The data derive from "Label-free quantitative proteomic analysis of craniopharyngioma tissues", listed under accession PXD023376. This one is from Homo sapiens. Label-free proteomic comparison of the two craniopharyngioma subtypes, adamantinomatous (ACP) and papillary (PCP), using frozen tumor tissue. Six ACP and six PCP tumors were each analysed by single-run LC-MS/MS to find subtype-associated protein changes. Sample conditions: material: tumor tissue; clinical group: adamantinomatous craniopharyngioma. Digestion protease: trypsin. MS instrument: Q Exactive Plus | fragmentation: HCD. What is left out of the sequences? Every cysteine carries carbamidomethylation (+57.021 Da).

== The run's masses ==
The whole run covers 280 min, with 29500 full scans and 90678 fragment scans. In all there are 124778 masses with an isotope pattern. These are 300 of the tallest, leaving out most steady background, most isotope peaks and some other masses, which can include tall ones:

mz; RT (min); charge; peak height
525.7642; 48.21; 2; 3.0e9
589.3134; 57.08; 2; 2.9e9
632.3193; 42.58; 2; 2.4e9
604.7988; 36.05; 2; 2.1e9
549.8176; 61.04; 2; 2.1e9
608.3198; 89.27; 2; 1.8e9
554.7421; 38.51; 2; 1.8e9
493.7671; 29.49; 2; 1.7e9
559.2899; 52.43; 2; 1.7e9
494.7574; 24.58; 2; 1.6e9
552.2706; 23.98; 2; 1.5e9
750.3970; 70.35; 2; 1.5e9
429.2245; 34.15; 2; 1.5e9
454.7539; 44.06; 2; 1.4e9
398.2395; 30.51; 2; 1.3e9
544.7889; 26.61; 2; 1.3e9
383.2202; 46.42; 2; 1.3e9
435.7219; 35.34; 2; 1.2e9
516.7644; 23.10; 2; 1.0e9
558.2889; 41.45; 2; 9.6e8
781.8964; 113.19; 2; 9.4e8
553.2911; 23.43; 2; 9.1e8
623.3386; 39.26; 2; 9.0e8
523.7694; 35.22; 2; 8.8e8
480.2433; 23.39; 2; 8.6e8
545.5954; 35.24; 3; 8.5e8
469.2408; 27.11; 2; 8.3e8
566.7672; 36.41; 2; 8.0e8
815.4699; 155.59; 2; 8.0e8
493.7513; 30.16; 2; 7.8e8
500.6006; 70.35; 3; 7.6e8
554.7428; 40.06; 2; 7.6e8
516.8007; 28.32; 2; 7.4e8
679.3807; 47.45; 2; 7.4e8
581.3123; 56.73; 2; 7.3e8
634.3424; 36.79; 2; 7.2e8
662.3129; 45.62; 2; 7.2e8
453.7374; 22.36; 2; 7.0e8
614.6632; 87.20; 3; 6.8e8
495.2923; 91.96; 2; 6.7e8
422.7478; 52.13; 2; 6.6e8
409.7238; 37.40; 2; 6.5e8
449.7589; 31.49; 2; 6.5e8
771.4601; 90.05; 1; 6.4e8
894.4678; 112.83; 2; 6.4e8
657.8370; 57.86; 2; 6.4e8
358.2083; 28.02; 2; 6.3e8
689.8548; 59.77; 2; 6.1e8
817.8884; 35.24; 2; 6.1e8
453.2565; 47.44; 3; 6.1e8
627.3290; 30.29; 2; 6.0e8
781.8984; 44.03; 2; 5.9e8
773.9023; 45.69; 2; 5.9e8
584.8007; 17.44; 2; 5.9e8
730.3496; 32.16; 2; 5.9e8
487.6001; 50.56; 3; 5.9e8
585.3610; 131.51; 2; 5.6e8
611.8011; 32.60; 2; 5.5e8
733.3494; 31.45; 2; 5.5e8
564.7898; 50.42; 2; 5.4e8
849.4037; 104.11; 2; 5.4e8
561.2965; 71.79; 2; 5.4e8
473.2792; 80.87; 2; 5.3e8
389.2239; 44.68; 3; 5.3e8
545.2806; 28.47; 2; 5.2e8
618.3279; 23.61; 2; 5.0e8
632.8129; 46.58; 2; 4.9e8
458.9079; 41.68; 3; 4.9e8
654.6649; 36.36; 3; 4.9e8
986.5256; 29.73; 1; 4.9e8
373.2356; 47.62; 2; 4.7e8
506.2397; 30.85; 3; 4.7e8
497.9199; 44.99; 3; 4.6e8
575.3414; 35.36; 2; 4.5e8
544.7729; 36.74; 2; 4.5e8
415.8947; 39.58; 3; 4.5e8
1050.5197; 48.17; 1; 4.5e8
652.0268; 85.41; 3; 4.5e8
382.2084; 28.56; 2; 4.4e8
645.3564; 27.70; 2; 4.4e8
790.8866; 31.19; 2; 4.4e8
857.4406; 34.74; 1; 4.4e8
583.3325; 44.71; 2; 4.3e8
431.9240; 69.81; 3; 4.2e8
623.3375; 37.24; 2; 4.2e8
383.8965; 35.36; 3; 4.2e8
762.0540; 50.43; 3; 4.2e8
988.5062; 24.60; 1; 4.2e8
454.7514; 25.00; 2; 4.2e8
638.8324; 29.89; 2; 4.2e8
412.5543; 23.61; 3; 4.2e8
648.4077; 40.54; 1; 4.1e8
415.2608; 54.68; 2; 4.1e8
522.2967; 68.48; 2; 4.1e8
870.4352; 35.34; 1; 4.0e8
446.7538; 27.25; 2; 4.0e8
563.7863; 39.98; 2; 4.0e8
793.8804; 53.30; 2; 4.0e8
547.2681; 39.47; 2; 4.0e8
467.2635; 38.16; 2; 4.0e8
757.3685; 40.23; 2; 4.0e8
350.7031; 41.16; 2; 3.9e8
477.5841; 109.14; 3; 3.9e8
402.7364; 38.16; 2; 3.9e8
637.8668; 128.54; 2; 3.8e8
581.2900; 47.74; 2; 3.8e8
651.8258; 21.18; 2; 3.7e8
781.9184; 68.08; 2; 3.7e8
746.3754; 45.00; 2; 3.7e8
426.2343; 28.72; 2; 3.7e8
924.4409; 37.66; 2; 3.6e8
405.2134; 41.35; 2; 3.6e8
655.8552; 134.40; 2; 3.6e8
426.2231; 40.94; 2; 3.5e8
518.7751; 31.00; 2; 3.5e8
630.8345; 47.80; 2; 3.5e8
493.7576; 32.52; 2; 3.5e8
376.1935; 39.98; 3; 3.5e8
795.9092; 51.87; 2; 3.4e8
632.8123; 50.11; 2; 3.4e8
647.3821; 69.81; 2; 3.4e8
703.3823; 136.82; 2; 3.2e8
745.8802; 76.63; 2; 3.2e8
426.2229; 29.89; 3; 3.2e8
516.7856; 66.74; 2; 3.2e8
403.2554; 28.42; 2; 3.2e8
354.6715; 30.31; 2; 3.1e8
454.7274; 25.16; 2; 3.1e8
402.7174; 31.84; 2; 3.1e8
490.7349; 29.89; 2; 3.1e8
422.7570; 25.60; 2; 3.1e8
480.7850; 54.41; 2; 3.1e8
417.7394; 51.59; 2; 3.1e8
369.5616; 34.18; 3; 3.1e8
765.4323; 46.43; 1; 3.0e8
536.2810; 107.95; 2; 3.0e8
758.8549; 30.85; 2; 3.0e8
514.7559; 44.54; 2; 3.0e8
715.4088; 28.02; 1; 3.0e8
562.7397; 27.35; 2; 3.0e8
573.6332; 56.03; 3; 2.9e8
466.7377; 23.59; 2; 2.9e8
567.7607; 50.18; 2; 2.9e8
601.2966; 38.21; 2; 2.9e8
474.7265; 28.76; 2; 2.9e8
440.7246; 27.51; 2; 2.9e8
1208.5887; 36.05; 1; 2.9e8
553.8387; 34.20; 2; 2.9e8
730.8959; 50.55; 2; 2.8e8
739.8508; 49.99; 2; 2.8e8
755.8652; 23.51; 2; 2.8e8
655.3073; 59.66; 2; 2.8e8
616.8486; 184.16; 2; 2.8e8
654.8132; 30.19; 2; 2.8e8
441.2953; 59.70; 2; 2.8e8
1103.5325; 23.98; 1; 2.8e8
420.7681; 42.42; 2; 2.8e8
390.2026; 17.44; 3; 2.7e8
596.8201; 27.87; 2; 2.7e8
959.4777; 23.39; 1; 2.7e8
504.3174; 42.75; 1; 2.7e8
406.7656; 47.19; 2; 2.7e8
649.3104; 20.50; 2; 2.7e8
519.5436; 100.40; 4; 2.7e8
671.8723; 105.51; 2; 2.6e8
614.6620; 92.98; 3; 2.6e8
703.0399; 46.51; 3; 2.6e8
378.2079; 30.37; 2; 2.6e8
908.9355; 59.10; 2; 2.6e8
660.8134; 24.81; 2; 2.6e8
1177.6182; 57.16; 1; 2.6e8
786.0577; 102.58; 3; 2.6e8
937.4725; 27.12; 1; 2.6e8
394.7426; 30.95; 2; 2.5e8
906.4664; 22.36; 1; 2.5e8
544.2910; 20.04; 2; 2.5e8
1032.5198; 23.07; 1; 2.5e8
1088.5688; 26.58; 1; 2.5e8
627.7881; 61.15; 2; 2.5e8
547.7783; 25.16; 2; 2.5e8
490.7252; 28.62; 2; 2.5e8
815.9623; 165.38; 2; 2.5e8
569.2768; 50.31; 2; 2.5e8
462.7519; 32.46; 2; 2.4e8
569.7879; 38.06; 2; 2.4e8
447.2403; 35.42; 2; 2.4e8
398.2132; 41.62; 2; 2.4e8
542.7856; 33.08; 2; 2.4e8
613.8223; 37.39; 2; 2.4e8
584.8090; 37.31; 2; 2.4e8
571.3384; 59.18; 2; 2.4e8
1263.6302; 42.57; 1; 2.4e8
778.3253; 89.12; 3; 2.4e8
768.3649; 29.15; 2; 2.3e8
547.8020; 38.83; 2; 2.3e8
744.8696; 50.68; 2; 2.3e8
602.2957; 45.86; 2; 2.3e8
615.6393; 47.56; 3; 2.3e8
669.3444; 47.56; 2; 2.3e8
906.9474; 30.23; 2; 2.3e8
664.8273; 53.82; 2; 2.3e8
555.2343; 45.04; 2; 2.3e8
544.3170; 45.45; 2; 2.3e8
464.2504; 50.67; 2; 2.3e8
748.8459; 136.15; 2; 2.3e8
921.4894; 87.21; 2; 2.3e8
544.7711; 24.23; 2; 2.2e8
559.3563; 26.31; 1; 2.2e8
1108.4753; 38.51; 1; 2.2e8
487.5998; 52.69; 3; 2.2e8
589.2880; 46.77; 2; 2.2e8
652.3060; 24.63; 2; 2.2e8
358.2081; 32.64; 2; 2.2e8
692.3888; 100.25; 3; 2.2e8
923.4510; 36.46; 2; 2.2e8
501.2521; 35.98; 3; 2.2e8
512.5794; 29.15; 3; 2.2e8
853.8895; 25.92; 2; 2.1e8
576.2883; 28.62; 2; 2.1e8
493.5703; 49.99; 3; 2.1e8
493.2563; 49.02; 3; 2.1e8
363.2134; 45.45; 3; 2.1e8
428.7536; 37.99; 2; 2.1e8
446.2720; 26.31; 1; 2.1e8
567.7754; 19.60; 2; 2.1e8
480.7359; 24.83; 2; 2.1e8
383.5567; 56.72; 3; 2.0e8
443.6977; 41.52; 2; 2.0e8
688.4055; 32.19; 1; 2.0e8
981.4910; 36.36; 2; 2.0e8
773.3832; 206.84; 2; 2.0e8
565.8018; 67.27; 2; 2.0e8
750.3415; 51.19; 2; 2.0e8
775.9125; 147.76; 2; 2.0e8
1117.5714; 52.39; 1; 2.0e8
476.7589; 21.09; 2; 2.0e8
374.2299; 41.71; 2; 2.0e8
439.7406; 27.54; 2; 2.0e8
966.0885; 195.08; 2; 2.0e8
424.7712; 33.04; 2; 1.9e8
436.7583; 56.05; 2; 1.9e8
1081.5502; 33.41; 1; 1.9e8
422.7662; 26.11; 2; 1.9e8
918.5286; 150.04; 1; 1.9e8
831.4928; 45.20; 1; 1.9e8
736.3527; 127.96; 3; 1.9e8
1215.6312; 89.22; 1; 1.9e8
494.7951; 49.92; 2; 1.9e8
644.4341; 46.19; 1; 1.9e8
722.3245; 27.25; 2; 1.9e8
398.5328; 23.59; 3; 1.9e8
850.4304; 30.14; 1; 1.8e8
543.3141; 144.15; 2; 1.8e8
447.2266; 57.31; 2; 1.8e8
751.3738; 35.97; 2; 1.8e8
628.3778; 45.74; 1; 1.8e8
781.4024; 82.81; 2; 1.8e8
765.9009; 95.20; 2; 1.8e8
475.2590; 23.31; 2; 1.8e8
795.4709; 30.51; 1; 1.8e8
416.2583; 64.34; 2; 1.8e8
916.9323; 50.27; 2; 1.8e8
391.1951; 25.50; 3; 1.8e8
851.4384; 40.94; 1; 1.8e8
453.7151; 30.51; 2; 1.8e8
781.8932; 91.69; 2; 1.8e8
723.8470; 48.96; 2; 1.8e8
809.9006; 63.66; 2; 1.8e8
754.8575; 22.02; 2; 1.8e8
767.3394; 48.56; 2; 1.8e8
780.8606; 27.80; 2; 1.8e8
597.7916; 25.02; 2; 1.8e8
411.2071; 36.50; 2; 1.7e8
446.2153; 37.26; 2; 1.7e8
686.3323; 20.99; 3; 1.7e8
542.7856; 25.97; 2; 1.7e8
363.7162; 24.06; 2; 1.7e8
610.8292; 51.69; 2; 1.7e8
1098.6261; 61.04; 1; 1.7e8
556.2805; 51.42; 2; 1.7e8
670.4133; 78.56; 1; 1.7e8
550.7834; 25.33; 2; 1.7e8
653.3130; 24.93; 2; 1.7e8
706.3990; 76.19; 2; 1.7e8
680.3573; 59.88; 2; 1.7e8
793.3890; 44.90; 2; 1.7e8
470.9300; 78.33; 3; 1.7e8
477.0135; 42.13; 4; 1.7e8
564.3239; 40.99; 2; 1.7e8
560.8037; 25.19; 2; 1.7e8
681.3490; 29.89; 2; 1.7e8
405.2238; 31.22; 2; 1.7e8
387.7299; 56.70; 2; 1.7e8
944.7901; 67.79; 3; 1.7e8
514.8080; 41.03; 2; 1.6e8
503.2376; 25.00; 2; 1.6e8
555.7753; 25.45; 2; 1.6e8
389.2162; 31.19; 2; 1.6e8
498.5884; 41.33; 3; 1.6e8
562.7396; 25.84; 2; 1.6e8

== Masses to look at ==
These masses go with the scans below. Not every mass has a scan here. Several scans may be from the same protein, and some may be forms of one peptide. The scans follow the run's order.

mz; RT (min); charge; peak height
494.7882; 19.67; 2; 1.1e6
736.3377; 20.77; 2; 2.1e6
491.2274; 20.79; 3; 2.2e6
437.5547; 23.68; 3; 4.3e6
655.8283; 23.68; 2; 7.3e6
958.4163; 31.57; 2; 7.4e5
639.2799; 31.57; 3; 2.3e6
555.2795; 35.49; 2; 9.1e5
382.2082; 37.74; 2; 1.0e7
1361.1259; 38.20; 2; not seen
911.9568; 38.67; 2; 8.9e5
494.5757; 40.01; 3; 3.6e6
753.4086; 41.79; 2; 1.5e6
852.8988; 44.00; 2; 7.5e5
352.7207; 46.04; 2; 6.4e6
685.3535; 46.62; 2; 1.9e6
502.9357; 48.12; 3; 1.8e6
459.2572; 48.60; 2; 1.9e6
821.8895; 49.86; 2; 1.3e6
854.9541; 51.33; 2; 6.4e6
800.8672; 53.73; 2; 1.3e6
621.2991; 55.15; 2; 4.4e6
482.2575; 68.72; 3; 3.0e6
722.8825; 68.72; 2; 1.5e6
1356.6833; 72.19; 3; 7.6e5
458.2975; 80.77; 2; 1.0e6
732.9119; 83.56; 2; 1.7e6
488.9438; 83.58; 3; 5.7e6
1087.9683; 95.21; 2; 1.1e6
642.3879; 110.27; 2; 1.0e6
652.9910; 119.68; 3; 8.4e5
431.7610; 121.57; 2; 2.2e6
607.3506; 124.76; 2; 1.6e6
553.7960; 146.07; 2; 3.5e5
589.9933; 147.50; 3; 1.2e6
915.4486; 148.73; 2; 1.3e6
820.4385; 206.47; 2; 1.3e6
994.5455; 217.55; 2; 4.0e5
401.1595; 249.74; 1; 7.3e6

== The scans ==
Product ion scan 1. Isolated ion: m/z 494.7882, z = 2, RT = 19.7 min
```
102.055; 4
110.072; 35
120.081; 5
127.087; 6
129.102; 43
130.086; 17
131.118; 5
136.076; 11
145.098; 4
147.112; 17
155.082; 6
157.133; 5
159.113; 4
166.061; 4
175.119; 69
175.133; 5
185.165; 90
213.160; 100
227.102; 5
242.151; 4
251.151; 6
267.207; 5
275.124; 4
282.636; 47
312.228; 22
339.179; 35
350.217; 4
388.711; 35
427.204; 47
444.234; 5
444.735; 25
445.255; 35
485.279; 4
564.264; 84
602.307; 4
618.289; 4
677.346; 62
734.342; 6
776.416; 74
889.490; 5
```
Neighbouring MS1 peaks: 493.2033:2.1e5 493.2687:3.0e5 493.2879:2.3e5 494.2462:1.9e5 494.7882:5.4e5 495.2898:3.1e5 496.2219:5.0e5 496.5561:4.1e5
Fragment matches: 110.072 = imm(H), 175.119 = y1, 185.165 = a2, 213.160 = b2, 251.151 = int. IH, 275.124 = int. HH, 282.636 = y4^2, 312.228 = b3, 339.179 = y5^2, 350.217 = b6^2, 388.711 = y6^2, 427.204 = y3, 445.255 = y7^2, 564.264 = y4, 677.346 = y5, 776.416 = y6
Interpretation: VLVIHHDR
Assignment confidence: very strong, 99%
From: Tetratricopeptide repeat protein 12 (TTC12, Q9H892)

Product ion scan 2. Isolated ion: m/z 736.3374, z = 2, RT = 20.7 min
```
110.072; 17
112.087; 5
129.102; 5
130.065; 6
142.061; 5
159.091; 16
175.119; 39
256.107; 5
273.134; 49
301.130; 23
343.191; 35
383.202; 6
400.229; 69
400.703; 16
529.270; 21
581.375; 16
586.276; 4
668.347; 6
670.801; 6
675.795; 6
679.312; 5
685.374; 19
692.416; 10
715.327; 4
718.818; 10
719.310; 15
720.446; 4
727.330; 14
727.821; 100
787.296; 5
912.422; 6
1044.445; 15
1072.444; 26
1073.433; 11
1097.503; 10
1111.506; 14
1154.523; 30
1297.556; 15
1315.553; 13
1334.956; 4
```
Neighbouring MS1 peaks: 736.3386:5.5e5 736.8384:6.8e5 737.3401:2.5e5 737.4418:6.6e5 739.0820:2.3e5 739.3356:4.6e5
Fragment matches: 112.087 = imm(R-NH3), 159.091 = imm(W), 175.119 = y1, 273.134 = a2, 301.130 = b2, 343.191 = y6^2, 383.202 = y4-NH3, 400.229 = y4, 400.703 = y7^2, 529.270 = y5, 586.276 = y11^2, 668.347 = y6-NH3, 670.801 = y12-NH3^2, 679.312 = y12^2, 685.374 = y6, 727.330 = p-H2O^2, 727.821 = p-NH3^2, 787.296 = b7, 912.422 = y8-NH3, 1044.445 = a9, 1072.444 = b9, 1097.503 = y10-NH3, 1154.523 = y11-NH3, 1297.556 = b12
Interpretation: NWGGQEDREPAGR
Assignment confidence: very strong, 99%
From: Pre-B-cell leukemia transcription factor-interacting protein 1 (PBXIP1, Q96AQ6)

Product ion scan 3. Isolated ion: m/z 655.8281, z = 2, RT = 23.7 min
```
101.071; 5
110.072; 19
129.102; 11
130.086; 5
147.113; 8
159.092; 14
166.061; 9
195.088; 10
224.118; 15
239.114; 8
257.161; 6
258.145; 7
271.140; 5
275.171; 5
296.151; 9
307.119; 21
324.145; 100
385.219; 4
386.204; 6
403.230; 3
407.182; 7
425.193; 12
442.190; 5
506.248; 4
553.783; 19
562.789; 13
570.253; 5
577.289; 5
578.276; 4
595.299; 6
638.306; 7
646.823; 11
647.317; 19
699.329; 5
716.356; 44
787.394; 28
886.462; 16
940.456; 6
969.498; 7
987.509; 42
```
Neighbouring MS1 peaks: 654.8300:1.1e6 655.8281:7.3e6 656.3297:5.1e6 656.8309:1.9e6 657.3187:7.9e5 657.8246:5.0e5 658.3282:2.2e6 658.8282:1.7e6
Fragment matches: 101.071 = imm(Q), 110.072 = imm(H), 129.102 = y1-H2O, 130.086 = y1-NH3, 147.113 = y1, 159.092 = imm(W), 239.114 = int. HT, 257.161 = y2-H2O, 258.145 = y2-NH3, 275.171 = y2, 296.151 = a2, 324.145 = b2, 385.219 = y3-H2O, 386.204 = y3-NH3, 403.230 = y3, 407.182 = b3-H2O, 425.193 = b3, 442.190 = int. PSEQ, 506.248 = b4-H2O, 553.783 = y10-H2O^2, 562.789 = y10^2, 570.253 = int. PSEQQ, 577.289 = b5-H2O, 595.299 = b5, 646.823 = p-H2O^2, 647.317 = p-NH3^2, 699.329 = y6-NH3, 716.356 = y6, 787.394 = y7, 886.462 = y8, 969.498 = y9-H2O, 987.509 = y9
Interpretation: WHTVAPSEQQK
Assignment confidence: very strong, 99%
From: Zinc finger MYND domain-containing protein 10 (ZMYND10, O75800)

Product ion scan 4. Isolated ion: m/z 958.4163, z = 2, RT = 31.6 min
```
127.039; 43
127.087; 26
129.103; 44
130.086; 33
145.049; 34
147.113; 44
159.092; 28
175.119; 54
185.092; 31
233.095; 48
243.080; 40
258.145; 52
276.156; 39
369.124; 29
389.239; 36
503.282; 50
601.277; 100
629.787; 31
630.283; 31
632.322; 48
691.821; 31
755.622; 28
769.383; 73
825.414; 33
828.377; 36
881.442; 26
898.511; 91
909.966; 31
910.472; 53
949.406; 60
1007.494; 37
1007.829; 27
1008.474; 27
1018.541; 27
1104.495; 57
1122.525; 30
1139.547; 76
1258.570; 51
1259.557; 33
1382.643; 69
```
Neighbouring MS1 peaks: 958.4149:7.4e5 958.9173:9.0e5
Fragment matches: 129.103 = y1-H2O, 130.086 = y1-NH3, 147.113 = y1, 159.092 = imm(W), 233.095 = a2, 243.080 = b2-H2O, 258.145 = y2-H2O, 276.156 = y2, 389.239 = y3, 503.282 = y4, 632.322 = y5, 691.821 = y11^2, 769.383 = y6, 828.377 = y14^2, 949.406 = p-H2O^2, 1007.494 = y8-H2O, 1008.474 = y8-NH3, 1122.525 = y9-NH3, 1139.547 = y9, 1382.643 = y11
Interpretation: EMGSEGWNQQHENLEK
Assignment confidence: very strong, 99%
From: Zinc finger MYND domain-containing protein 10 (ZMYND10, O75800)

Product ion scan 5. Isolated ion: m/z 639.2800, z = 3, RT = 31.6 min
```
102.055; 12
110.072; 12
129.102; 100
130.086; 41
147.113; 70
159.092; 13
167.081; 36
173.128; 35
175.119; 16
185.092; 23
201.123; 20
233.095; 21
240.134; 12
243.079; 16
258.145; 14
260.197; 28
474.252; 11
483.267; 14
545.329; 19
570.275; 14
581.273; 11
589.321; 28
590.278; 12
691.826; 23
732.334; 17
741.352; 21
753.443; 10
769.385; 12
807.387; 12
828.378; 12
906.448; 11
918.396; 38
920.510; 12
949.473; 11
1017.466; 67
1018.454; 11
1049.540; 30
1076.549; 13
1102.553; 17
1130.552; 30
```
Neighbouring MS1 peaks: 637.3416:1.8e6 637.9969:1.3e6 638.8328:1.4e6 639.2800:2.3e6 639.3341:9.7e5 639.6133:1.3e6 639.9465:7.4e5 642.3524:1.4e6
The same neutral mass as scan 4, at another charge and at about the same time. The peaks in common include scan 4's y1, y6, y11^2 and y14^2.
Fragment matches: 102.055 = a1, 110.072 = imm(H), 129.102 = y1-H2O, 130.086 = y1-NH3, 147.113 = y1, 159.092 = imm(W), 233.095 = a2, 243.079 = b2-H2O, 258.145 = y2-H2O, 570.275 = y9^2, 691.826 = y11^2, 769.385 = y6, 828.378 = y14^2
Interpretation: EMGSEGWNQQHENLEK
Assignment confidence: strong, 90%
From: Zinc finger MYND domain-containing protein 10 (ZMYND10, O75800)
Probably mixed in: TVEMRDGEVIK/2 at m/z 638.83, with 201.123 = b2, 260.197 = y2, 545.329 = y5, 732.334 = b6, 918.396 = b8, 1017.466 = b9, 1130.552 = b10

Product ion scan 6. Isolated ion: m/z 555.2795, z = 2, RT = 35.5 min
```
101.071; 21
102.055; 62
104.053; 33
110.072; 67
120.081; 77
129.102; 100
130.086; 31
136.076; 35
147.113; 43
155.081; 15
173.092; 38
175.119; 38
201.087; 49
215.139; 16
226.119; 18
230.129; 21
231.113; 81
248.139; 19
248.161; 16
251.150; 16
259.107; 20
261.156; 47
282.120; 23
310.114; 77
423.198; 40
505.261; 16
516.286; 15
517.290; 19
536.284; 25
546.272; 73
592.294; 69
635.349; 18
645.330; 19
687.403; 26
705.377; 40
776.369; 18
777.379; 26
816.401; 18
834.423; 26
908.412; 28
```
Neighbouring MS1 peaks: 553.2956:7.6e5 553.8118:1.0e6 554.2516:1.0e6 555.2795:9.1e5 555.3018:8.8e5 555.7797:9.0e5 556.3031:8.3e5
Fragment matches: 101.071 = a1, 102.055 = imm(E), 120.081 = imm(F), 129.102 = y1-H2O, 130.086 = y1-NH3, 147.113 = y1, 248.139 = a2, 248.161 = y2, 259.107 = b2-NH3, 505.261 = y4, 546.272 = p-H2O^2, 592.294 = y5, 705.377 = y6, 834.423 = y7
Interpretation: QFELSEQTK
Assignment confidence: very strong, 99%
From: Deoxyribonuclease TATDN1 (TATDN1, Q6P1N9)

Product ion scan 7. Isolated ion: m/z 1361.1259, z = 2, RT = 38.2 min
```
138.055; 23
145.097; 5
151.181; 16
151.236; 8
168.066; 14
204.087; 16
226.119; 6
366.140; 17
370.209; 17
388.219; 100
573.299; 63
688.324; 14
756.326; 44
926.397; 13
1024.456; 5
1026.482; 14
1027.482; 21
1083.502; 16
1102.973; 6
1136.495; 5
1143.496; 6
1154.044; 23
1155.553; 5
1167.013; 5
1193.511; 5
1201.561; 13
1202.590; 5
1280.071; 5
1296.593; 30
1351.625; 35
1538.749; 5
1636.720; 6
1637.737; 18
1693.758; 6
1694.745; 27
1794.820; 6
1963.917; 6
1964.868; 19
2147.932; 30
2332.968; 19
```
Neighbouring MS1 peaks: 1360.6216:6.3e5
Fragment matches: 1026.482 = b11, 1027.482 = b11+i, 1083.502 = b12, 1693.758 = y16, 1794.820 = y17
Interpretation: GPVPAATNGCTGDANGHLQEEPPMPTT via the M+2 peak
Assignment confidence: weak, 50%
From: Inositol-3-phosphate synthase 1 (ISYNA1, Q9NPH2), if the peptide is right

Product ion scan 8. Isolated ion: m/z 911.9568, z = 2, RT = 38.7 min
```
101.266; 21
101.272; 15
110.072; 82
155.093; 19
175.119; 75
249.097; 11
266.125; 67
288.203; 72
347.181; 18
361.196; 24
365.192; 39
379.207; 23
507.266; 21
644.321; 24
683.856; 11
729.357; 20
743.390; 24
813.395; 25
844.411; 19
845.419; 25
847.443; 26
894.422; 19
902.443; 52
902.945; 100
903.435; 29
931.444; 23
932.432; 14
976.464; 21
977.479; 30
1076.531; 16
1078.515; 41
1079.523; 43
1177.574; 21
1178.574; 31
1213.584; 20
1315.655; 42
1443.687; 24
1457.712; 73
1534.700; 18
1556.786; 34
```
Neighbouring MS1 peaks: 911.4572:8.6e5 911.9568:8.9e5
Fragment matches: 110.072 = imm(H), 175.119 = y1, 249.097 = b2-NH3, 266.125 = b2, 288.203 = y2, 361.196 = b3-H2O, 365.192 = int. QHV, 379.207 = b3, 507.266 = b4, 644.321 = b5, 729.357 = y6-H2O, 743.390 = b6, 844.411 = y7, 845.419 = y7+i, 902.443 = p-NH3^2, 902.945 = p-NH3^2+i, 931.444 = y8, 977.479 = b8, 1078.515 = y9, 1079.523 = y9+i, 1177.574 = y10, 1178.574 = y10+i
Interpretation: HQLQHVFSPSEQDLR via the M+2 peak
Assignment confidence: very strong, 99%
From: Zinc finger MYND domain-containing protein 10 (ZMYND10, O75800)

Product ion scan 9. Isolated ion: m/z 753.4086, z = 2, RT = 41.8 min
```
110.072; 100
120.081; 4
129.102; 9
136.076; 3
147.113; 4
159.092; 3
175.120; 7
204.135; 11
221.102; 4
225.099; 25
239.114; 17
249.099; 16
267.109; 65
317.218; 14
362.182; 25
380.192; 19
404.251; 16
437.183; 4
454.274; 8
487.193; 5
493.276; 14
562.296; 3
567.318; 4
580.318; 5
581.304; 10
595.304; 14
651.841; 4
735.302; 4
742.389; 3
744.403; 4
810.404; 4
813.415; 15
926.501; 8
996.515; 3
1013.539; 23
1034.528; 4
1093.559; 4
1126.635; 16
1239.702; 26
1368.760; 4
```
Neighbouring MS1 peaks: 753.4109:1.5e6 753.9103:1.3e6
Fragment matches: 110.072 = imm(H), 129.102 = y1-H2O, 147.113 = y1, 204.135 = y2, 239.114 = a2, 249.099 = b2-H2O, 267.109 = b2, 317.218 = y3, 362.182 = b3-H2O, 380.192 = b3, 454.274 = y4, 493.276 = b4, 562.296 = b5-H2O, 580.318 = b5, 595.304 = b11^2, 651.841 = b12^2, 742.389 = y7, 744.403 = p-H2O^2, 813.415 = y8, 926.501 = y9, 996.515 = y10-NH3, 1013.539 = y10, 1034.528 = b10-H2O, 1126.635 = y11, 1239.702 = y12, 1368.760 = y13
Interpretation: HELLSLASSNHLGK
Assignment confidence: very strong, 99%
From: Eukaryotic translation initiation factor 3 subunit H (EIF3H, O15372)

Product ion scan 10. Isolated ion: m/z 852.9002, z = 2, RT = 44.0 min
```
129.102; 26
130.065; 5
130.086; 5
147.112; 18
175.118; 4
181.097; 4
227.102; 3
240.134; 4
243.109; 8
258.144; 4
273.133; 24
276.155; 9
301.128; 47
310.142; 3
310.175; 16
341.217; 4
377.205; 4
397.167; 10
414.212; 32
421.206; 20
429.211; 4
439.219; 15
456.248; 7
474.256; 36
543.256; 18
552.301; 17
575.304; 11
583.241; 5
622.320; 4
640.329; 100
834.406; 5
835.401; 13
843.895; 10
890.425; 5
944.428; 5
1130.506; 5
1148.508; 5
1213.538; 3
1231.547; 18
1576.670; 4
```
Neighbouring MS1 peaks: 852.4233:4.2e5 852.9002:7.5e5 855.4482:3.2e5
Fragment matches: 129.102 = y1-H2O, 130.086 = y1-NH3, 147.112 = y1, 258.144 = y2-H2O, 276.155 = y2, 377.205 = y3, 456.248 = y4-H2O, 474.256 = y4, 575.304 = y5, 843.895 = p-H2O^2, 890.425 = y7, 944.428 = b8, 1130.506 = b9, 1148.508 = y9, 1213.538 = b10-H2O, 1231.547 = b10
Interpretation: KGEELEEEWTPTEK
Assignment confidence: very strong, 99%
From: Adipocyte enhancer-binding protein 1 (AEBP1, Q8IUX7)

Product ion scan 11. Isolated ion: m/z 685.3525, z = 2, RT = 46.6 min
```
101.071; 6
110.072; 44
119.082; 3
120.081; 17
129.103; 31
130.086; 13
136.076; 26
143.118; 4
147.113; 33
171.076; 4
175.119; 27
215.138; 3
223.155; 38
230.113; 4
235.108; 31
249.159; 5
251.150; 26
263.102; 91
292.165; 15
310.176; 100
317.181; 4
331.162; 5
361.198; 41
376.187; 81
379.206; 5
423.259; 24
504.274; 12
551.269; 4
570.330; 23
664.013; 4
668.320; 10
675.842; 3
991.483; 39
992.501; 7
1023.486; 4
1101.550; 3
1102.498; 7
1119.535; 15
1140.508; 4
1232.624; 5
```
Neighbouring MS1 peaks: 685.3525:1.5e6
Fragment matches: 101.071 = imm(Q), 110.072 = imm(H), 120.081 = imm(F), 175.119 = y1, 223.155 = a2, 251.150 = b2, 361.198 = b3-H2O, 379.206 = b3, 504.274 = y4, 551.269 = y10-H2O^2, 991.483 = y9, 1102.498 = y10-NH3, 1119.535 = y10, 1232.624 = y11
Interpretation: HIQPGAFDTLDR
Assignment confidence: moderate, 65%
From: Vasorin (VASN, Q6EMK4), if the peptide is right

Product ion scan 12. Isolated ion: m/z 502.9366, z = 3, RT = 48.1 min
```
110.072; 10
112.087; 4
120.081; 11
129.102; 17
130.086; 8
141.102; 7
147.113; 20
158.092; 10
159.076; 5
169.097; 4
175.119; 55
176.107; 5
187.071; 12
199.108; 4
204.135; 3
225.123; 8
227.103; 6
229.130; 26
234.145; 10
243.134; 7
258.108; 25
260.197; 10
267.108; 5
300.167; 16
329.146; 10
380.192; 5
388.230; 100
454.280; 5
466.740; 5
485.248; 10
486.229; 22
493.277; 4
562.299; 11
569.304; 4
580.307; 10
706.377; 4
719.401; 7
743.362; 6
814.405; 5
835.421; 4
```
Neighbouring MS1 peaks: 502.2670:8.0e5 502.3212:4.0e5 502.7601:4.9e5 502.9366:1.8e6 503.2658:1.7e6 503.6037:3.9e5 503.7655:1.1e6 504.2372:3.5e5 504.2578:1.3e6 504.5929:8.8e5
Compared with scan 9, this peptide measures about 0.99 Da heavier. Shared peaks include that scan's b2, b3, b4, b5, y1, y2 and y4. Shifted by that mass: that scan's y7 to 743.362, y8 to 814.405.
Fragment matches: 110.072 = imm(H), 129.102 = y1-H2O, 130.086 = y1-NH3, 147.113 = y1, 204.135 = y2, 267.108 = b2, 380.192 = b3, 454.280 = y4, 493.277 = b4, 562.299 = b5-H2O, 569.304 = y5, 580.307 = b5, 743.362 = y7, 814.405 = y8
Interpretation: HELLSLASSN(+0.98)HLGK
Assignment confidence: very strong, 98%
From: Eukaryotic translation initiation factor 3 subunit H (EIF3H, O15372)

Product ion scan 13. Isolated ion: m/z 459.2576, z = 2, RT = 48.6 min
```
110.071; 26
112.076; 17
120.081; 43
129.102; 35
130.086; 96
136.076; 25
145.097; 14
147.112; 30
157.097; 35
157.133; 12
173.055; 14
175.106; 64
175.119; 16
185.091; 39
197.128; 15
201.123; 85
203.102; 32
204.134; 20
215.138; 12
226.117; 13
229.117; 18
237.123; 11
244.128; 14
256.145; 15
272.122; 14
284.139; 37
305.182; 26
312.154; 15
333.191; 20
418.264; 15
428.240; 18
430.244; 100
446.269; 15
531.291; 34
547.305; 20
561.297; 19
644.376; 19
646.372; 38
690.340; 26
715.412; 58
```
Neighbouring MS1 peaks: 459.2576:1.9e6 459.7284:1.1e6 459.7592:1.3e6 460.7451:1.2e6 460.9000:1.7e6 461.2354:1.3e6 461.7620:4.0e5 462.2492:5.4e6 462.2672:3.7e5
Fragment matches: 129.102 = y1-H2O, 130.086 = y1-NH3, 147.112 = y1, 175.106 = a2, 185.091 = b2-H2O, 197.128 = int. LT-H2O, 203.102 = b2, 215.138 = int. LT, 256.145 = int. PW-CO, 284.139 = int. PW, 333.191 = y2, 430.244 = y3, 531.291 = y4, 644.376 = y5, 715.412 = y6
Interpretation: TTALTPWK
Assignment confidence: very strong, 99%
From: Isoform 4 of Neurotrimin (NTM, Q9P121-4)

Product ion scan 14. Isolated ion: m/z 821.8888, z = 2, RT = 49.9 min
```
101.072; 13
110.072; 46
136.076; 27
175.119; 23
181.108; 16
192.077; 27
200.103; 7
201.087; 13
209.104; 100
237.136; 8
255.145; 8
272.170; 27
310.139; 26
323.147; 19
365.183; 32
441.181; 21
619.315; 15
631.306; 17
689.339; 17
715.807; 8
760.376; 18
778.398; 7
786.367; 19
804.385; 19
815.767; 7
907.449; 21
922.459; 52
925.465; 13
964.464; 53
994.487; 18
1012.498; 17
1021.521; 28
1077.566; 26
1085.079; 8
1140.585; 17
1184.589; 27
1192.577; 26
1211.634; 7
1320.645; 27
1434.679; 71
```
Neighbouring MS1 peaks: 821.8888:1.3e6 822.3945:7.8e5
Fragment matches: 101.072 = imm(Q), 110.072 = imm(H), 175.119 = y1, 181.108 = a2, 209.104 = b2, 255.145 = y2-NH3, 272.170 = y2, 323.147 = b3, 689.339 = y6, 760.376 = y7, 786.367 = y14^2, 907.449 = y8, 964.464 = y9, 1192.577 = y11, 1320.645 = y12, 1434.679 = y13
Interpretation: AHNQDLGFAGSCLPR
Assignment confidence: very strong, 99%
From: Collagen alpha-6(IV) chain (COL4A6, Q14031)

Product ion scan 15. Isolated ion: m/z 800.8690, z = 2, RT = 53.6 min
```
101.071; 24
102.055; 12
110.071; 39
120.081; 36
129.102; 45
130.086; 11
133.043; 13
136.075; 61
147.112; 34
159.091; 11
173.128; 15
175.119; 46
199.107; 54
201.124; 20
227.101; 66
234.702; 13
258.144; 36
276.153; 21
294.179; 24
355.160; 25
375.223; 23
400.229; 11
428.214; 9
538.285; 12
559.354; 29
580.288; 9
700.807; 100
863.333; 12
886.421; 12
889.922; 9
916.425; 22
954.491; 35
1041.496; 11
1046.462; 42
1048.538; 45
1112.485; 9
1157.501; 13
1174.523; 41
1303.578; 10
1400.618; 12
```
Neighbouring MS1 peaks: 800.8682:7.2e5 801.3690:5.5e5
Fragment matches: 101.071 = imm(Q), 102.055 = imm(E), 120.081 = imm(F), 129.102 = y1-H2O, 130.086 = y1-NH3, 133.043 = imm(C(cam)), 136.075 = imm(Y), 147.112 = y1, 173.128 = a2, 199.107 = int. PE-CO, 201.124 = b2, 227.101 = int. PE, 258.144 = y2-H2O, 276.153 = y2, 355.160 = int. PEQ, 375.223 = y3, 538.285 = y4, 700.807 = y11^2, 886.421 = y7, 1046.462 = y8, 1157.501 = y9-NH3, 1174.523 = y9, 1303.578 = y10, 1400.618 = y11
Interpretation: LSPEQCSNFYVEK
Assignment confidence: very strong, 99%
From: Nucleoside diphosphate kinase homolog 5 (NME5, P56597)

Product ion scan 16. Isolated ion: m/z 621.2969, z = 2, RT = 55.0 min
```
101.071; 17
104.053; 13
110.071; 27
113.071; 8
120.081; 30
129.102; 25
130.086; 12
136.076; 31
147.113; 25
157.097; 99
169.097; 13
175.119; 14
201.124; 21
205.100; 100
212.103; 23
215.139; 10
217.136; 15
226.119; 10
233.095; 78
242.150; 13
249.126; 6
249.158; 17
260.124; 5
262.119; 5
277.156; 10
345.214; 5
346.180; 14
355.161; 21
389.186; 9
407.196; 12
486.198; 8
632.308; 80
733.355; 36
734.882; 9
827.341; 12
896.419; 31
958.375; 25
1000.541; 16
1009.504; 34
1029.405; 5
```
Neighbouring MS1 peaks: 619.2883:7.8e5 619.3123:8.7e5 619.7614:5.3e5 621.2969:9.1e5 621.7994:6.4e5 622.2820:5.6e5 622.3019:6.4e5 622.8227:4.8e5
Fragment matches: 101.071 = imm(Q), 104.053 = imm(M), 129.102 = y1-H2O, 130.086 = y1-NH3, 136.076 = imm(Y), 147.113 = y1, 205.100 = a2, 226.119 = int. PQ, 233.095 = b2, 249.158 = int. LY-CO, 277.156 = int. LY, 346.180 = b3, 355.161 = int. PQE, 389.186 = y3-H2O, 407.196 = y3, 632.308 = y5, 733.355 = y6, 896.419 = y7, 1009.504 = y8
Interpretation: TMLYTPQEMK
Assignment confidence: very strong, 99%
From: RuvB-like 1 (RUVBL1, Q9Y265)

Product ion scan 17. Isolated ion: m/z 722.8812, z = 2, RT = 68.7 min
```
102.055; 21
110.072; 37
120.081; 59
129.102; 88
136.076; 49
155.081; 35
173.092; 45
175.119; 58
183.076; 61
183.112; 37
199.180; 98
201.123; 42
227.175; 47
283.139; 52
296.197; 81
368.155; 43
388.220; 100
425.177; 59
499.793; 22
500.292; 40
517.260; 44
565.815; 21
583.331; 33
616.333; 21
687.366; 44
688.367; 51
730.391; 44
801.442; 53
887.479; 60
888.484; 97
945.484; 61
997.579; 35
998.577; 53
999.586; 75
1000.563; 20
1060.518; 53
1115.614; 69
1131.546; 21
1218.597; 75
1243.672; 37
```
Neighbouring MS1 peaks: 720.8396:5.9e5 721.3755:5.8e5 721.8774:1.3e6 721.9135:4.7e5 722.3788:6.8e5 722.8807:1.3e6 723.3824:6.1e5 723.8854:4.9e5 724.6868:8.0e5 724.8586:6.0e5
Fragment matches: 110.072 = imm(H), 120.081 = imm(F), 175.119 = y1, 183.112 = int. LS-H2O, 199.180 = a2, 201.123 = int. LS, 227.175 = b2, 296.197 = b3-H2O, 583.331 = y5, 730.391 = y6, 801.442 = y7, 888.484 = y8, 945.484 = y9, 1060.518 = y10, 1131.546 = y11, 1218.597 = y12
Interpretation: LLSADGSAFSLAHR
Assignment confidence: very strong, 99%
From: 1-phosphatidylinositol 4,5-bisphosphate phosphodiesterase delta-1 (PLCD1, P51178)

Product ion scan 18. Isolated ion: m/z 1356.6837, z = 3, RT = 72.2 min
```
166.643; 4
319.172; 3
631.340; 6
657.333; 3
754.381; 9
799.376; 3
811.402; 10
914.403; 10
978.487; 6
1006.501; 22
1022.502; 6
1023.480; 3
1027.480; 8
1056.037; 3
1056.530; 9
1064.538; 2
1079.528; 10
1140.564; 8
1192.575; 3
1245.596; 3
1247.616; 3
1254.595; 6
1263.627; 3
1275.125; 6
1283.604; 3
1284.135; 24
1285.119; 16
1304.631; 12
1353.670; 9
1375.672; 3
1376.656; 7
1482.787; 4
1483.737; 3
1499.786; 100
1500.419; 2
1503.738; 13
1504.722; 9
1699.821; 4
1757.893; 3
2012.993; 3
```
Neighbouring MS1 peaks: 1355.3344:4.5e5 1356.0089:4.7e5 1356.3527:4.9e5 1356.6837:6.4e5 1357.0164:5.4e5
Fragment matches: 978.487 = y8, 1056.037 = y18^2, 1056.530 = y18^2+i, 1263.627 = y11, 1275.125 = b23-H2O^2, 1284.135 = b23^2, 1499.786 = y13
Interpretation: NSTFTQEGTRLRPSSVGHLVDHM(+15.99)VHTSPSEVFVNQR via the M+2 peak
Assignment confidence: weak, 40%
Could also be: VFDQYLNFITLEDDMFVLCNQNKELVSYRAINR (very weak, 5%)
From: Tyrosine-protein phosphatase non-receptor type 4 (PTPN4, P29074), if the peptide is right

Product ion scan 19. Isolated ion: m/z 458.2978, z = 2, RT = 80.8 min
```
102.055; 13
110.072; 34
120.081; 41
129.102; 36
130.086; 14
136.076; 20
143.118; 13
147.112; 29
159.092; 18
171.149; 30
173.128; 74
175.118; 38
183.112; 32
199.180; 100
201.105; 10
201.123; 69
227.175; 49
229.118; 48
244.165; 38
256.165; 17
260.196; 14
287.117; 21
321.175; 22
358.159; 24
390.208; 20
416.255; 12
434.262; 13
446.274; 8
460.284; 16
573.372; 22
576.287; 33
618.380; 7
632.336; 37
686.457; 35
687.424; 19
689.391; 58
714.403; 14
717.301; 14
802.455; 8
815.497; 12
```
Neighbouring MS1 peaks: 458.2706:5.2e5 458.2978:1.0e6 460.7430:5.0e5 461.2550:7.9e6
Fragment matches: 129.102 = y1-H2O, 130.086 = y1-NH3, 147.112 = y1, 199.180 = a2, 227.175 = b2, 256.165 = int. LAA, 321.175 = y3, 434.262 = y4, 618.380 = y6
Interpretation: LLAALLSSK
Assignment confidence: very strong, 99%
From: Tetratricopeptide repeat protein 12 (TTC12, Q9H892)

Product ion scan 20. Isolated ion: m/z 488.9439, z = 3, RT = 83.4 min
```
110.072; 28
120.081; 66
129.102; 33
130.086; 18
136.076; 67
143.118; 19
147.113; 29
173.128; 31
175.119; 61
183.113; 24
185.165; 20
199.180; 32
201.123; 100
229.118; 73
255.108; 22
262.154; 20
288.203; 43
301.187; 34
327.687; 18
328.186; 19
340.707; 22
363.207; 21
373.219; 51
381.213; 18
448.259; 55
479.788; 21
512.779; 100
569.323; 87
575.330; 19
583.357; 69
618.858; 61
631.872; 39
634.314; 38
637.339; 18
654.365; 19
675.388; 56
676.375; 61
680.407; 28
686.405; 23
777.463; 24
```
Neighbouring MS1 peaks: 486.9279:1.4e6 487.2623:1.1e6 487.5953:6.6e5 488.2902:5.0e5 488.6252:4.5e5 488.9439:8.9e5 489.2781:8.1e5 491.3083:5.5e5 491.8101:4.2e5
Fragment matches: 175.119 = y1, 201.123 = a2, 229.118 = b2, 327.687 = y5^2, 328.186 = b3, 363.207 = y6^2, 448.259 = y8^2, 512.779 = y9^2, 569.323 = y10^2, 618.858 = y11^2, 637.339 = y5-NH3, 654.365 = y5, 676.375 = y12^2
Interpretation: LDVLEAVAPERPR
Assignment confidence: very strong, 99%
From: Zinc finger MYND domain-containing protein 10 (ZMYND10, O75800)

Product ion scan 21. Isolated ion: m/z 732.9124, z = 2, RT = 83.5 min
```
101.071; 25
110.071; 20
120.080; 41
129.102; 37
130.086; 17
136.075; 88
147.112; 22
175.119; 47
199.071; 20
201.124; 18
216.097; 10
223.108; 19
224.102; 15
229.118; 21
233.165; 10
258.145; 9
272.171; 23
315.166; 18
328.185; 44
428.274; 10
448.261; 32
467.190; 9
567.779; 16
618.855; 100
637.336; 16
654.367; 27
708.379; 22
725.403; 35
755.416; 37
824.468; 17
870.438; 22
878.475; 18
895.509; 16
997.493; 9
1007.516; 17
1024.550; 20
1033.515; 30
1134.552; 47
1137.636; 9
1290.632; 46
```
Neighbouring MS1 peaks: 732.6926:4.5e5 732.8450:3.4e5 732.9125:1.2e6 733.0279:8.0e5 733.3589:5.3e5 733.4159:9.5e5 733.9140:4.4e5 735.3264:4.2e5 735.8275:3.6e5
Same neutral mass as scan 20, at another charge and at about the same time. Recurring here: that scan's b2, b3, y1, y5, y8^2 and y11^2.
Fragment matches: 175.119 = y1, 201.124 = a2, 229.118 = b2, 272.171 = y2, 328.185 = b3, 428.274 = y3, 448.261 = y8^2, 618.855 = y11^2, 637.336 = y5-NH3, 654.367 = y5, 708.379 = y6-NH3, 725.403 = y6, 824.468 = y7, 878.475 = y8-NH3, 895.509 = y8, 1007.516 = y9-NH3, 1024.550 = y9, 1137.636 = y10
Interpretation: LDVLEAVAPERPR
Assignment confidence: very strong, 99%
From: Zinc finger MYND domain-containing protein 10 (ZMYND10, O75800)

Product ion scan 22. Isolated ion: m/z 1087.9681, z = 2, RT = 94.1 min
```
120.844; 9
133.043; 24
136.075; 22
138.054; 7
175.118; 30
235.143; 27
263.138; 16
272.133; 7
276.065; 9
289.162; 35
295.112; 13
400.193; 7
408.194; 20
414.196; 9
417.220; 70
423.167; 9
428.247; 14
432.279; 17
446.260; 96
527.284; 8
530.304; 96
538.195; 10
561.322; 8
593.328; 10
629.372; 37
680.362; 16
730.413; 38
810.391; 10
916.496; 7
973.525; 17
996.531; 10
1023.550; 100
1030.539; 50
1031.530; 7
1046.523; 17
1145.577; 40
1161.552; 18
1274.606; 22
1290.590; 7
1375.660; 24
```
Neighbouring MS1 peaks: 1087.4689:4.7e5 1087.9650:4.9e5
Fragment matches: no ion series assigned
Interpretation: unknown

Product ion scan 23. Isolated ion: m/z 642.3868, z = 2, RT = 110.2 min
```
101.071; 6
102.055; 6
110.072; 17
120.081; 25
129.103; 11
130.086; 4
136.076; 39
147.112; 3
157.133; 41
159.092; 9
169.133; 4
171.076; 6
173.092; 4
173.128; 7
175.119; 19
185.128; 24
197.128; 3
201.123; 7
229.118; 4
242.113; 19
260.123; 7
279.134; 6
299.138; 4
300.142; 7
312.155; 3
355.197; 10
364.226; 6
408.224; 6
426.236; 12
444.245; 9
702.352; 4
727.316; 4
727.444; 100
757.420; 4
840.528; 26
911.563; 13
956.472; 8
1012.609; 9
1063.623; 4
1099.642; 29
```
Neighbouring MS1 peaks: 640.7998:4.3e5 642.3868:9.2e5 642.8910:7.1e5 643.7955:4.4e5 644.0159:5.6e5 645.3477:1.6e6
Fragment matches: 101.071 = imm(Q), 157.133 = a2, 173.092 = int. TA, 173.128 = int. IS-CO, 175.119 = y1, 185.128 = b2, 201.123 = int. IS, 242.113 = int. STA-H2O, 260.123 = int. STA, 355.197 = b4-H2O, 364.226 = y6^2, 426.236 = b5-H2O, 444.245 = b5, 727.444 = y6, 840.528 = y7, 911.563 = y8, 1012.609 = y9, 1099.642 = y10
Interpretation: AISTALPLTQLR
Assignment confidence: very strong, 99%
From: Cytoplasmic dynein 1 heavy chain 1 (DYNC1H1, Q14204)

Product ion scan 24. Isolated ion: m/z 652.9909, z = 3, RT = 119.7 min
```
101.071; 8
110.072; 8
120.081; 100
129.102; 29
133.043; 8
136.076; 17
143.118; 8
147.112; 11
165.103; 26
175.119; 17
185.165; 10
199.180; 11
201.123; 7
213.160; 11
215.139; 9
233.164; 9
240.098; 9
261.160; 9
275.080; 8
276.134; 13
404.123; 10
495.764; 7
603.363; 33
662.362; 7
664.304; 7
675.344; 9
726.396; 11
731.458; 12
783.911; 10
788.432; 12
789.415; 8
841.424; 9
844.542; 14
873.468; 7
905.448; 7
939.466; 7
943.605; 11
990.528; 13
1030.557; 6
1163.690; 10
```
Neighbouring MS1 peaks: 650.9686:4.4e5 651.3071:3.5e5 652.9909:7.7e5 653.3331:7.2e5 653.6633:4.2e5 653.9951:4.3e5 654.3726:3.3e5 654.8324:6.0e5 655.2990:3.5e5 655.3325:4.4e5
Fragment matches: 101.071 = imm(Q), 120.081 = imm(F), 133.043 = imm(C(cam)), 136.076 = imm(Y), 175.119 = y1, 185.165 = int. VL-CO, 213.160 = int. VL, 233.164 = int. FL-CO, 261.160 = int. FL, 276.134 = b2, 404.123 = int. N(+0.98)GAC, 603.363 = y5, 662.362 = y11^2, 726.396 = y13^2, 731.458 = y6, 783.911 = y14^2, 841.424 = y15^2, 844.542 = y7, 905.448 = y16^2, 943.605 = y8, 1163.690 = y10
Interpretation: FQDN(+0.98)GACGYVLKPAFLR
Assignment confidence: very strong, 99%
From: 1-phosphatidylinositol 4,5-bisphosphate phosphodiesterase delta-1 (PLCD1, P51178)

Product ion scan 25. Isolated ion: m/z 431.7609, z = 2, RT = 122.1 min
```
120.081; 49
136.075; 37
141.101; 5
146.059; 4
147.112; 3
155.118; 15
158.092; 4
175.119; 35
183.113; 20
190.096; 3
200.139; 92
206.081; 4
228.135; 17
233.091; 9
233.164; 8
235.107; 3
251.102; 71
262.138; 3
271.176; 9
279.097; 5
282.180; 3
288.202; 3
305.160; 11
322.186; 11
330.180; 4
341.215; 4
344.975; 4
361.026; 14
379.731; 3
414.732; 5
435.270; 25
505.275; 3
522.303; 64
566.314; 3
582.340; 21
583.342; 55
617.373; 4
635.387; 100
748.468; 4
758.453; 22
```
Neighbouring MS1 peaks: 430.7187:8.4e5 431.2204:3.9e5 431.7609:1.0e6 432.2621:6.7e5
Fragment matches: 120.081 = imm(F), 158.092 = y1-NH3, 175.119 = y1, 200.139 = a2, 228.135 = b2, 235.107 = int. SF, 271.176 = y2-NH3, 288.202 = y2, 341.215 = b3, 435.270 = y3, 505.275 = y4-NH3, 522.303 = y4, 617.373 = y5-H2O, 635.387 = y5, 748.468 = y6
Interpretation: NLLSFLR
Assignment confidence: moderate, 65%
Could also be: NILSFLR (very weak, 30%)
From: NADPH oxidase 2 (CYBB, P04839) (or a close relative)

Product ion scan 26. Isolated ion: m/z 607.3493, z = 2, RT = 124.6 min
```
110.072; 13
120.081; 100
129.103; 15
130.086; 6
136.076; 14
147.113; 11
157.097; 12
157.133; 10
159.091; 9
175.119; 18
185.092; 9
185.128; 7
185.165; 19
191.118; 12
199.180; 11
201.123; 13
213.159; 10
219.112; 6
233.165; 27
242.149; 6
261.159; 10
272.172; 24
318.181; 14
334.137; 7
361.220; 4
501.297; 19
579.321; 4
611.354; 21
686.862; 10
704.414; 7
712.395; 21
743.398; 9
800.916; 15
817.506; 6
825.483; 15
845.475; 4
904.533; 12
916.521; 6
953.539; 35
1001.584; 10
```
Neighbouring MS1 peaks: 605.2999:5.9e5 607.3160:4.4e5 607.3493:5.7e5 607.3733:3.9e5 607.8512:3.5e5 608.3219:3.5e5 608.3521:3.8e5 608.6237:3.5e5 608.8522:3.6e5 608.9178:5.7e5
Fragment matches: 120.081 = imm(F), 157.133 = int. AL-CO, 175.119 = y1, 185.128 = int. AL, 233.165 = a2, 242.149 = int. GAL, 261.159 = b2, 272.172 = y2, 318.181 = b3, 611.354 = y5, 712.395 = y6, 825.483 = y7, 953.539 = y9
Interpretation: LFGALTPLEPR
Assignment confidence: very strong, 99%
From: AP-3 complex subunit delta-1 (AP3D1, O14617)

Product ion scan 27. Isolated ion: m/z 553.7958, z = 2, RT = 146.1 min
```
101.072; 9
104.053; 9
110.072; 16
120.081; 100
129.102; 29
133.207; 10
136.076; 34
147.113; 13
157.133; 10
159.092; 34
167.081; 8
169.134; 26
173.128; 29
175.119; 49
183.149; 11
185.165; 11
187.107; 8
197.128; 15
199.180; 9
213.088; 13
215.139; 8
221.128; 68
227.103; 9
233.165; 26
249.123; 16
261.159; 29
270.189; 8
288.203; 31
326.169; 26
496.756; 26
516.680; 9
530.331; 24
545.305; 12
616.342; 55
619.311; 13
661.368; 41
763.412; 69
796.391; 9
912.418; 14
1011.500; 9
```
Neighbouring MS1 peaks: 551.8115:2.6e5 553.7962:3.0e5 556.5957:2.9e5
Fragment matches: 101.072 = imm(Q), 120.081 = imm(F), 175.119 = y1, 213.088 = b2-H2O, 288.203 = y2, 326.169 = b3-H2O, 545.305 = y4, 616.342 = y5, 763.412 = y6
Interpretation: (+42.01)-TSLFAQEIR
Assignment confidence: very strong, 99%
From: Centrosomal protein 15 (CEP15, Q9HBI5)

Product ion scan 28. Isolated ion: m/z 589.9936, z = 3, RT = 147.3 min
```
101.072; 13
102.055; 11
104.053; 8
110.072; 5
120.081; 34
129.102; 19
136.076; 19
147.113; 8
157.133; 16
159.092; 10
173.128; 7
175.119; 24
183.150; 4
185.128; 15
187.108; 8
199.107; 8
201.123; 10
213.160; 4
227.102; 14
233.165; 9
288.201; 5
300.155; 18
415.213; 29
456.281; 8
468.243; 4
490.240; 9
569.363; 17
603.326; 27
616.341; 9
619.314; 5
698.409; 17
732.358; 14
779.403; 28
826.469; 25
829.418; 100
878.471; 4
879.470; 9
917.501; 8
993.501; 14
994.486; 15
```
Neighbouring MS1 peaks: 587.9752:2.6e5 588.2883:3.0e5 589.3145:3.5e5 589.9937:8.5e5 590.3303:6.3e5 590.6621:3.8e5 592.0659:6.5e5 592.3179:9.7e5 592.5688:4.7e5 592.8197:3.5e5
Fragment matches: 101.072 = imm(Q), 102.055 = imm(E), 159.092 = imm(W), 175.119 = y1, 213.160 = int. LV, 227.102 = b2-NH3, 415.213 = y6^2, 456.281 = b4, 468.243 = int. EQIP, 490.240 = y3, 569.363 = b5, 603.326 = y4, 698.409 = b6, 732.358 = y5, 826.469 = b7, 829.418 = y6
Interpretation: KDLVLEQIPEIWER
Assignment confidence: very strong, 99%
From: Zinc finger MYND domain-containing protein 10 (ZMYND10, O75800)

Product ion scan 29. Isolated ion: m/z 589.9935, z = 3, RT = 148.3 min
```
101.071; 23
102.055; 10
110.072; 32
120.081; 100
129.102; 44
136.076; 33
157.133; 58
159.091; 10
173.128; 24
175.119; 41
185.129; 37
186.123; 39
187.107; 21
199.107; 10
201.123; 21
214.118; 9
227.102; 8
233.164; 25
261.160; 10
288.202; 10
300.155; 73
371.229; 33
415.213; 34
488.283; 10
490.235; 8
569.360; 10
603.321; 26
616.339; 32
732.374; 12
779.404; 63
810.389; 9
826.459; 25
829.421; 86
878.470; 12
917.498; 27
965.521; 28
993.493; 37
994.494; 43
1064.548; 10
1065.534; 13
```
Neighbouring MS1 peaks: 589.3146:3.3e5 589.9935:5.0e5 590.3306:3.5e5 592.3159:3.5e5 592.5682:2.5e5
The same precursor as scan 28. The peaks in common include scan 28's b5, b7, y1, y3, y4, y5, y6 and y6^2.
Fragment matches: 101.071 = imm(Q), 102.055 = imm(E), 159.091 = imm(W), 175.119 = y1, 227.102 = b2-NH3, 415.213 = y6^2, 490.235 = y3, 569.360 = b5, 603.321 = y4, 732.374 = y5, 826.459 = b7, 829.421 = y6
Interpretation: KDLVLEQIPEIWER
Assignment confidence: very strong, 99%
From: Zinc finger MYND domain-containing protein 10 (ZMYND10, O75800)

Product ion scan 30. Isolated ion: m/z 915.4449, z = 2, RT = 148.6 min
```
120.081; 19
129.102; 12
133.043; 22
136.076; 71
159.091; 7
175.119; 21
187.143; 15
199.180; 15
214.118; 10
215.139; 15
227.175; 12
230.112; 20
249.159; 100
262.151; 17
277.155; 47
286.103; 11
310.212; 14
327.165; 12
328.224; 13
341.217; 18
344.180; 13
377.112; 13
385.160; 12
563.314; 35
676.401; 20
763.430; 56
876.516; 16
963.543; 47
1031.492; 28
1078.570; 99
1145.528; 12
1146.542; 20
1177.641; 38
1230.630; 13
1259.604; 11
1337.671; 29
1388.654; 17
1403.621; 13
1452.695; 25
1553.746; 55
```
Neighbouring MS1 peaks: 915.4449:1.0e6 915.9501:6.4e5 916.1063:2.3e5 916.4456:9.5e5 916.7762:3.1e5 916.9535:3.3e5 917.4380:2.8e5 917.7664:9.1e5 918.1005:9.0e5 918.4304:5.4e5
Fragment matches: 133.043 = imm(C(cam)), 136.076 = imm(Y), 175.119 = y1, 187.143 = int. IT-CO, 215.139 = int. IT, 249.159 = a2, 262.151 = y2, 277.155 = b2, 377.112 = int. TDC, 563.314 = y5, 676.401 = y6, 763.430 = y7, 876.516 = y8, 963.543 = y9, 1078.570 = y10, 1177.641 = y11, 1337.671 = y12, 1452.695 = y13, 1553.746 = y14
Interpretation: YITDCVDSLSLSTLSR
Assignment confidence: strong, 90%
From: Zinc finger MYND domain-containing protein 10 (ZMYND10, O75800)

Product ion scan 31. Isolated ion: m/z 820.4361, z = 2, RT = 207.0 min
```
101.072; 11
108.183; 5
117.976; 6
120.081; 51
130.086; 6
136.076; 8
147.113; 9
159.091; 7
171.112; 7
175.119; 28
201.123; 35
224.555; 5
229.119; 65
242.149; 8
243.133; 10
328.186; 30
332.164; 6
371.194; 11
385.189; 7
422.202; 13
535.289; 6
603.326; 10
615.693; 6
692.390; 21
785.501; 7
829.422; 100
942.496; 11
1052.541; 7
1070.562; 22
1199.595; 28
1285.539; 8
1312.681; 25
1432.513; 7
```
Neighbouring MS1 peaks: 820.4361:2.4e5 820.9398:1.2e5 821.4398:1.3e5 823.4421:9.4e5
Compared with scan 29, this peptide measures about 128.10 Da lighter. Recurring here: scan 29's y1, y4 and y6.
Fragment matches: 101.072 = imm(Q), 159.091 = imm(W), 175.119 = y1, 201.123 = a2, 229.119 = b2, 242.149 = int. QI, 243.133 = int. LE, 328.186 = b3, 371.194 = int. LEQ, 603.326 = y4, 829.422 = y6, 942.496 = y7, 1052.541 = y8-H2O, 1070.562 = y8, 1199.595 = y9, 1312.681 = y10
Interpretation: DLVLEQIPEIWER
Assignment confidence: very strong, 99%
From: Zinc finger MYND domain-containing protein 10 (ZMYND10, O75800)

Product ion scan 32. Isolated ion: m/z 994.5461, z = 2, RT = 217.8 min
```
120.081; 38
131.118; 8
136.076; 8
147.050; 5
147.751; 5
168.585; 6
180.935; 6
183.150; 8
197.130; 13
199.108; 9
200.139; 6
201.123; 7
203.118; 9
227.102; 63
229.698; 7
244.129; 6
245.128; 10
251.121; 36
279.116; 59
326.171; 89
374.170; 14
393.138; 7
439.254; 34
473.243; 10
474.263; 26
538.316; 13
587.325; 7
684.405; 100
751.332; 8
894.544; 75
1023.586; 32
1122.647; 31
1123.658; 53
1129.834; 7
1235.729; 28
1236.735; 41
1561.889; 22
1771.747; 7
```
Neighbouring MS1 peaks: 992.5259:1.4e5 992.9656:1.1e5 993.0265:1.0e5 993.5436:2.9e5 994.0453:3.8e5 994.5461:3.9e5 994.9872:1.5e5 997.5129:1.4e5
Fragment matches: 120.081 = imm(F), 199.108 = int. PE-CO, 200.139 = y2-H2O, 201.123 = y2-NH3, 227.102 = int. PE, 245.128 = int. FP, 251.121 = a2, 279.116 = b2, 326.171 = int. PEV, 374.170 = int. FPE, 439.254 = y9-NH3^2, 473.243 = int. FPEV, 474.263 = y5, 684.405 = y7, 894.544 = y9, 1023.586 = y10, 1122.647 = y11, 1123.658 = y11+i, 1235.729 = y12, 1236.735 = y12+i
Interpretation: FMFPEVIVEPIPIGQAAK via the M+2 peak
Assignment confidence: strong, 90%
From: Nucleoside diphosphate kinase homolog 5 (NME5, P56597)

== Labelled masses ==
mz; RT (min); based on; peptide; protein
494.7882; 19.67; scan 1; VLVIHHDR; TTC12
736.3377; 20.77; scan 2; NWGGQEDREPAGR; PBXIP1
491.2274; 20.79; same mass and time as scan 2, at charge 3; NWGGQEDREPAGR; PBXIP1
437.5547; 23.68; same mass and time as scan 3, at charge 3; WHTVAPSEQQK; ZMYND10
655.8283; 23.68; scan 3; WHTVAPSEQQK; ZMYND10
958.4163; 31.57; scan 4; EMGSEGWNQQHENLEK; ZMYND10
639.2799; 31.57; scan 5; EMGSEGWNQQHENLEK; ZMYND10
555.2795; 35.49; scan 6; QFELSEQTK; TATDN1
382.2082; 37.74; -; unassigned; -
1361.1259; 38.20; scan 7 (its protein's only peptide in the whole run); GPVPAATNGCTGDANGHLQEEPPMPTT via the M+2 peak (uncertain); ISYNA1, if the peptide is right (rests on one peptide)
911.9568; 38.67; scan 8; HQLQHVFSPSEQDLR via the M+2 peak; ZMYND10
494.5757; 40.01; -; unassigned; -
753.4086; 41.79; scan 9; HELLSLASSNHLGK; EIF3H
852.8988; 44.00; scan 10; KGEELEEEWTPTEK; AEBP1
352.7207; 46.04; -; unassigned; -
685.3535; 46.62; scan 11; HIQPGAFDTLDR (uncertain); VASN, if the peptide is right
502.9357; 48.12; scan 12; HELLSLASSN(+0.98)HLGK; EIF3H
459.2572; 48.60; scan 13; TTALTPWK; NTM
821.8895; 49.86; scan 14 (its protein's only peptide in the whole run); AHNQDLGFAGSCLPR; COL4A6 (rests on one peptide)
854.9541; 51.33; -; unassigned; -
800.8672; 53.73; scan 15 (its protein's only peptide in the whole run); LSPEQCSNFYVEK; NME5 (rests on one peptide)
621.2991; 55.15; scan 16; TMLYTPQEMK; RUVBL1
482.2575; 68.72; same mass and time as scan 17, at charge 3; LLSADGSAFSLAHR; PLCD1
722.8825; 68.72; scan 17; LLSADGSAFSLAHR; PLCD1
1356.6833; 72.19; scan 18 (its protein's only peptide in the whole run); NSTFTQEGTRLRPSSVGHLVDHM(+15.99)VHTSPSEVFVNQR via the M+2 peak (only a guess); PTPN4, if the peptide is right (rests on one peptide)
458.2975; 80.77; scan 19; LLAALLSSK; TTC12
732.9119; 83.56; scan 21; LDVLEAVAPERPR; ZMYND10
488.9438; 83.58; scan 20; LDVLEAVAPERPR; ZMYND10
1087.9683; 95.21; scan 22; unassigned; -
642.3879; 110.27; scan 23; AISTALPLTQLR; DYNC1H1
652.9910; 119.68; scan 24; FQDN(+0.98)GACGYVLKPAFLR; PLCD1
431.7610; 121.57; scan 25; NLLSFLR (I or L uncertain); CYBB (or a close relative)
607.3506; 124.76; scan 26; LFGALTPLEPR; AP3D1
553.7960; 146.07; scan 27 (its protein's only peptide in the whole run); (+42.01)-TSLFAQEIR; CEP15 (rests on one peptide)
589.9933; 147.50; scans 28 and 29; KDLVLEQIPEIWER; ZMYND10
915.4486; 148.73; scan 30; YITDCVDSLSLSTLSR; ZMYND10
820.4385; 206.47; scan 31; DLVLEQIPEIWER; ZMYND10
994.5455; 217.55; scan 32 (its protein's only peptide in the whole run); FMFPEVIVEPIPIGQAAK via the M+2 peak; NME5 (rests on one peptide)
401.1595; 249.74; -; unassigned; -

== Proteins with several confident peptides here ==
- Scans 1 and 19: 2 peptides of Tetratricopeptide repeat protein 12 (TTC12, Q9H892). These scans cover residues 334-341 and 344-352 of its 705 residues.
- Scans 3, 4, 5, 8, 20, 21, 28, 29, 30 and 31: 7 peptides of Zinc finger MYND domain-containing protein 10 (ZMYND10, O75800). These scans cover residues 26-41, 193-208, 244-254, 327-340, 355-369 and 381-393 of its 440 residues.
- Scans 15 and 32: 2 peptides of Nucleoside diphosphate kinase homolog 5 (NME5, P56597). These scans cover residues 49-61 and 141-158 of its 212 residues.
- Scans 17 and 24: 2 peptides of 1-phosphatidylinositol 4,5-bisphosphate phosphodiesterase delta-1 (PLCD1, P51178). These scans cover residues 279-292 and 593-609 of its 756 residues.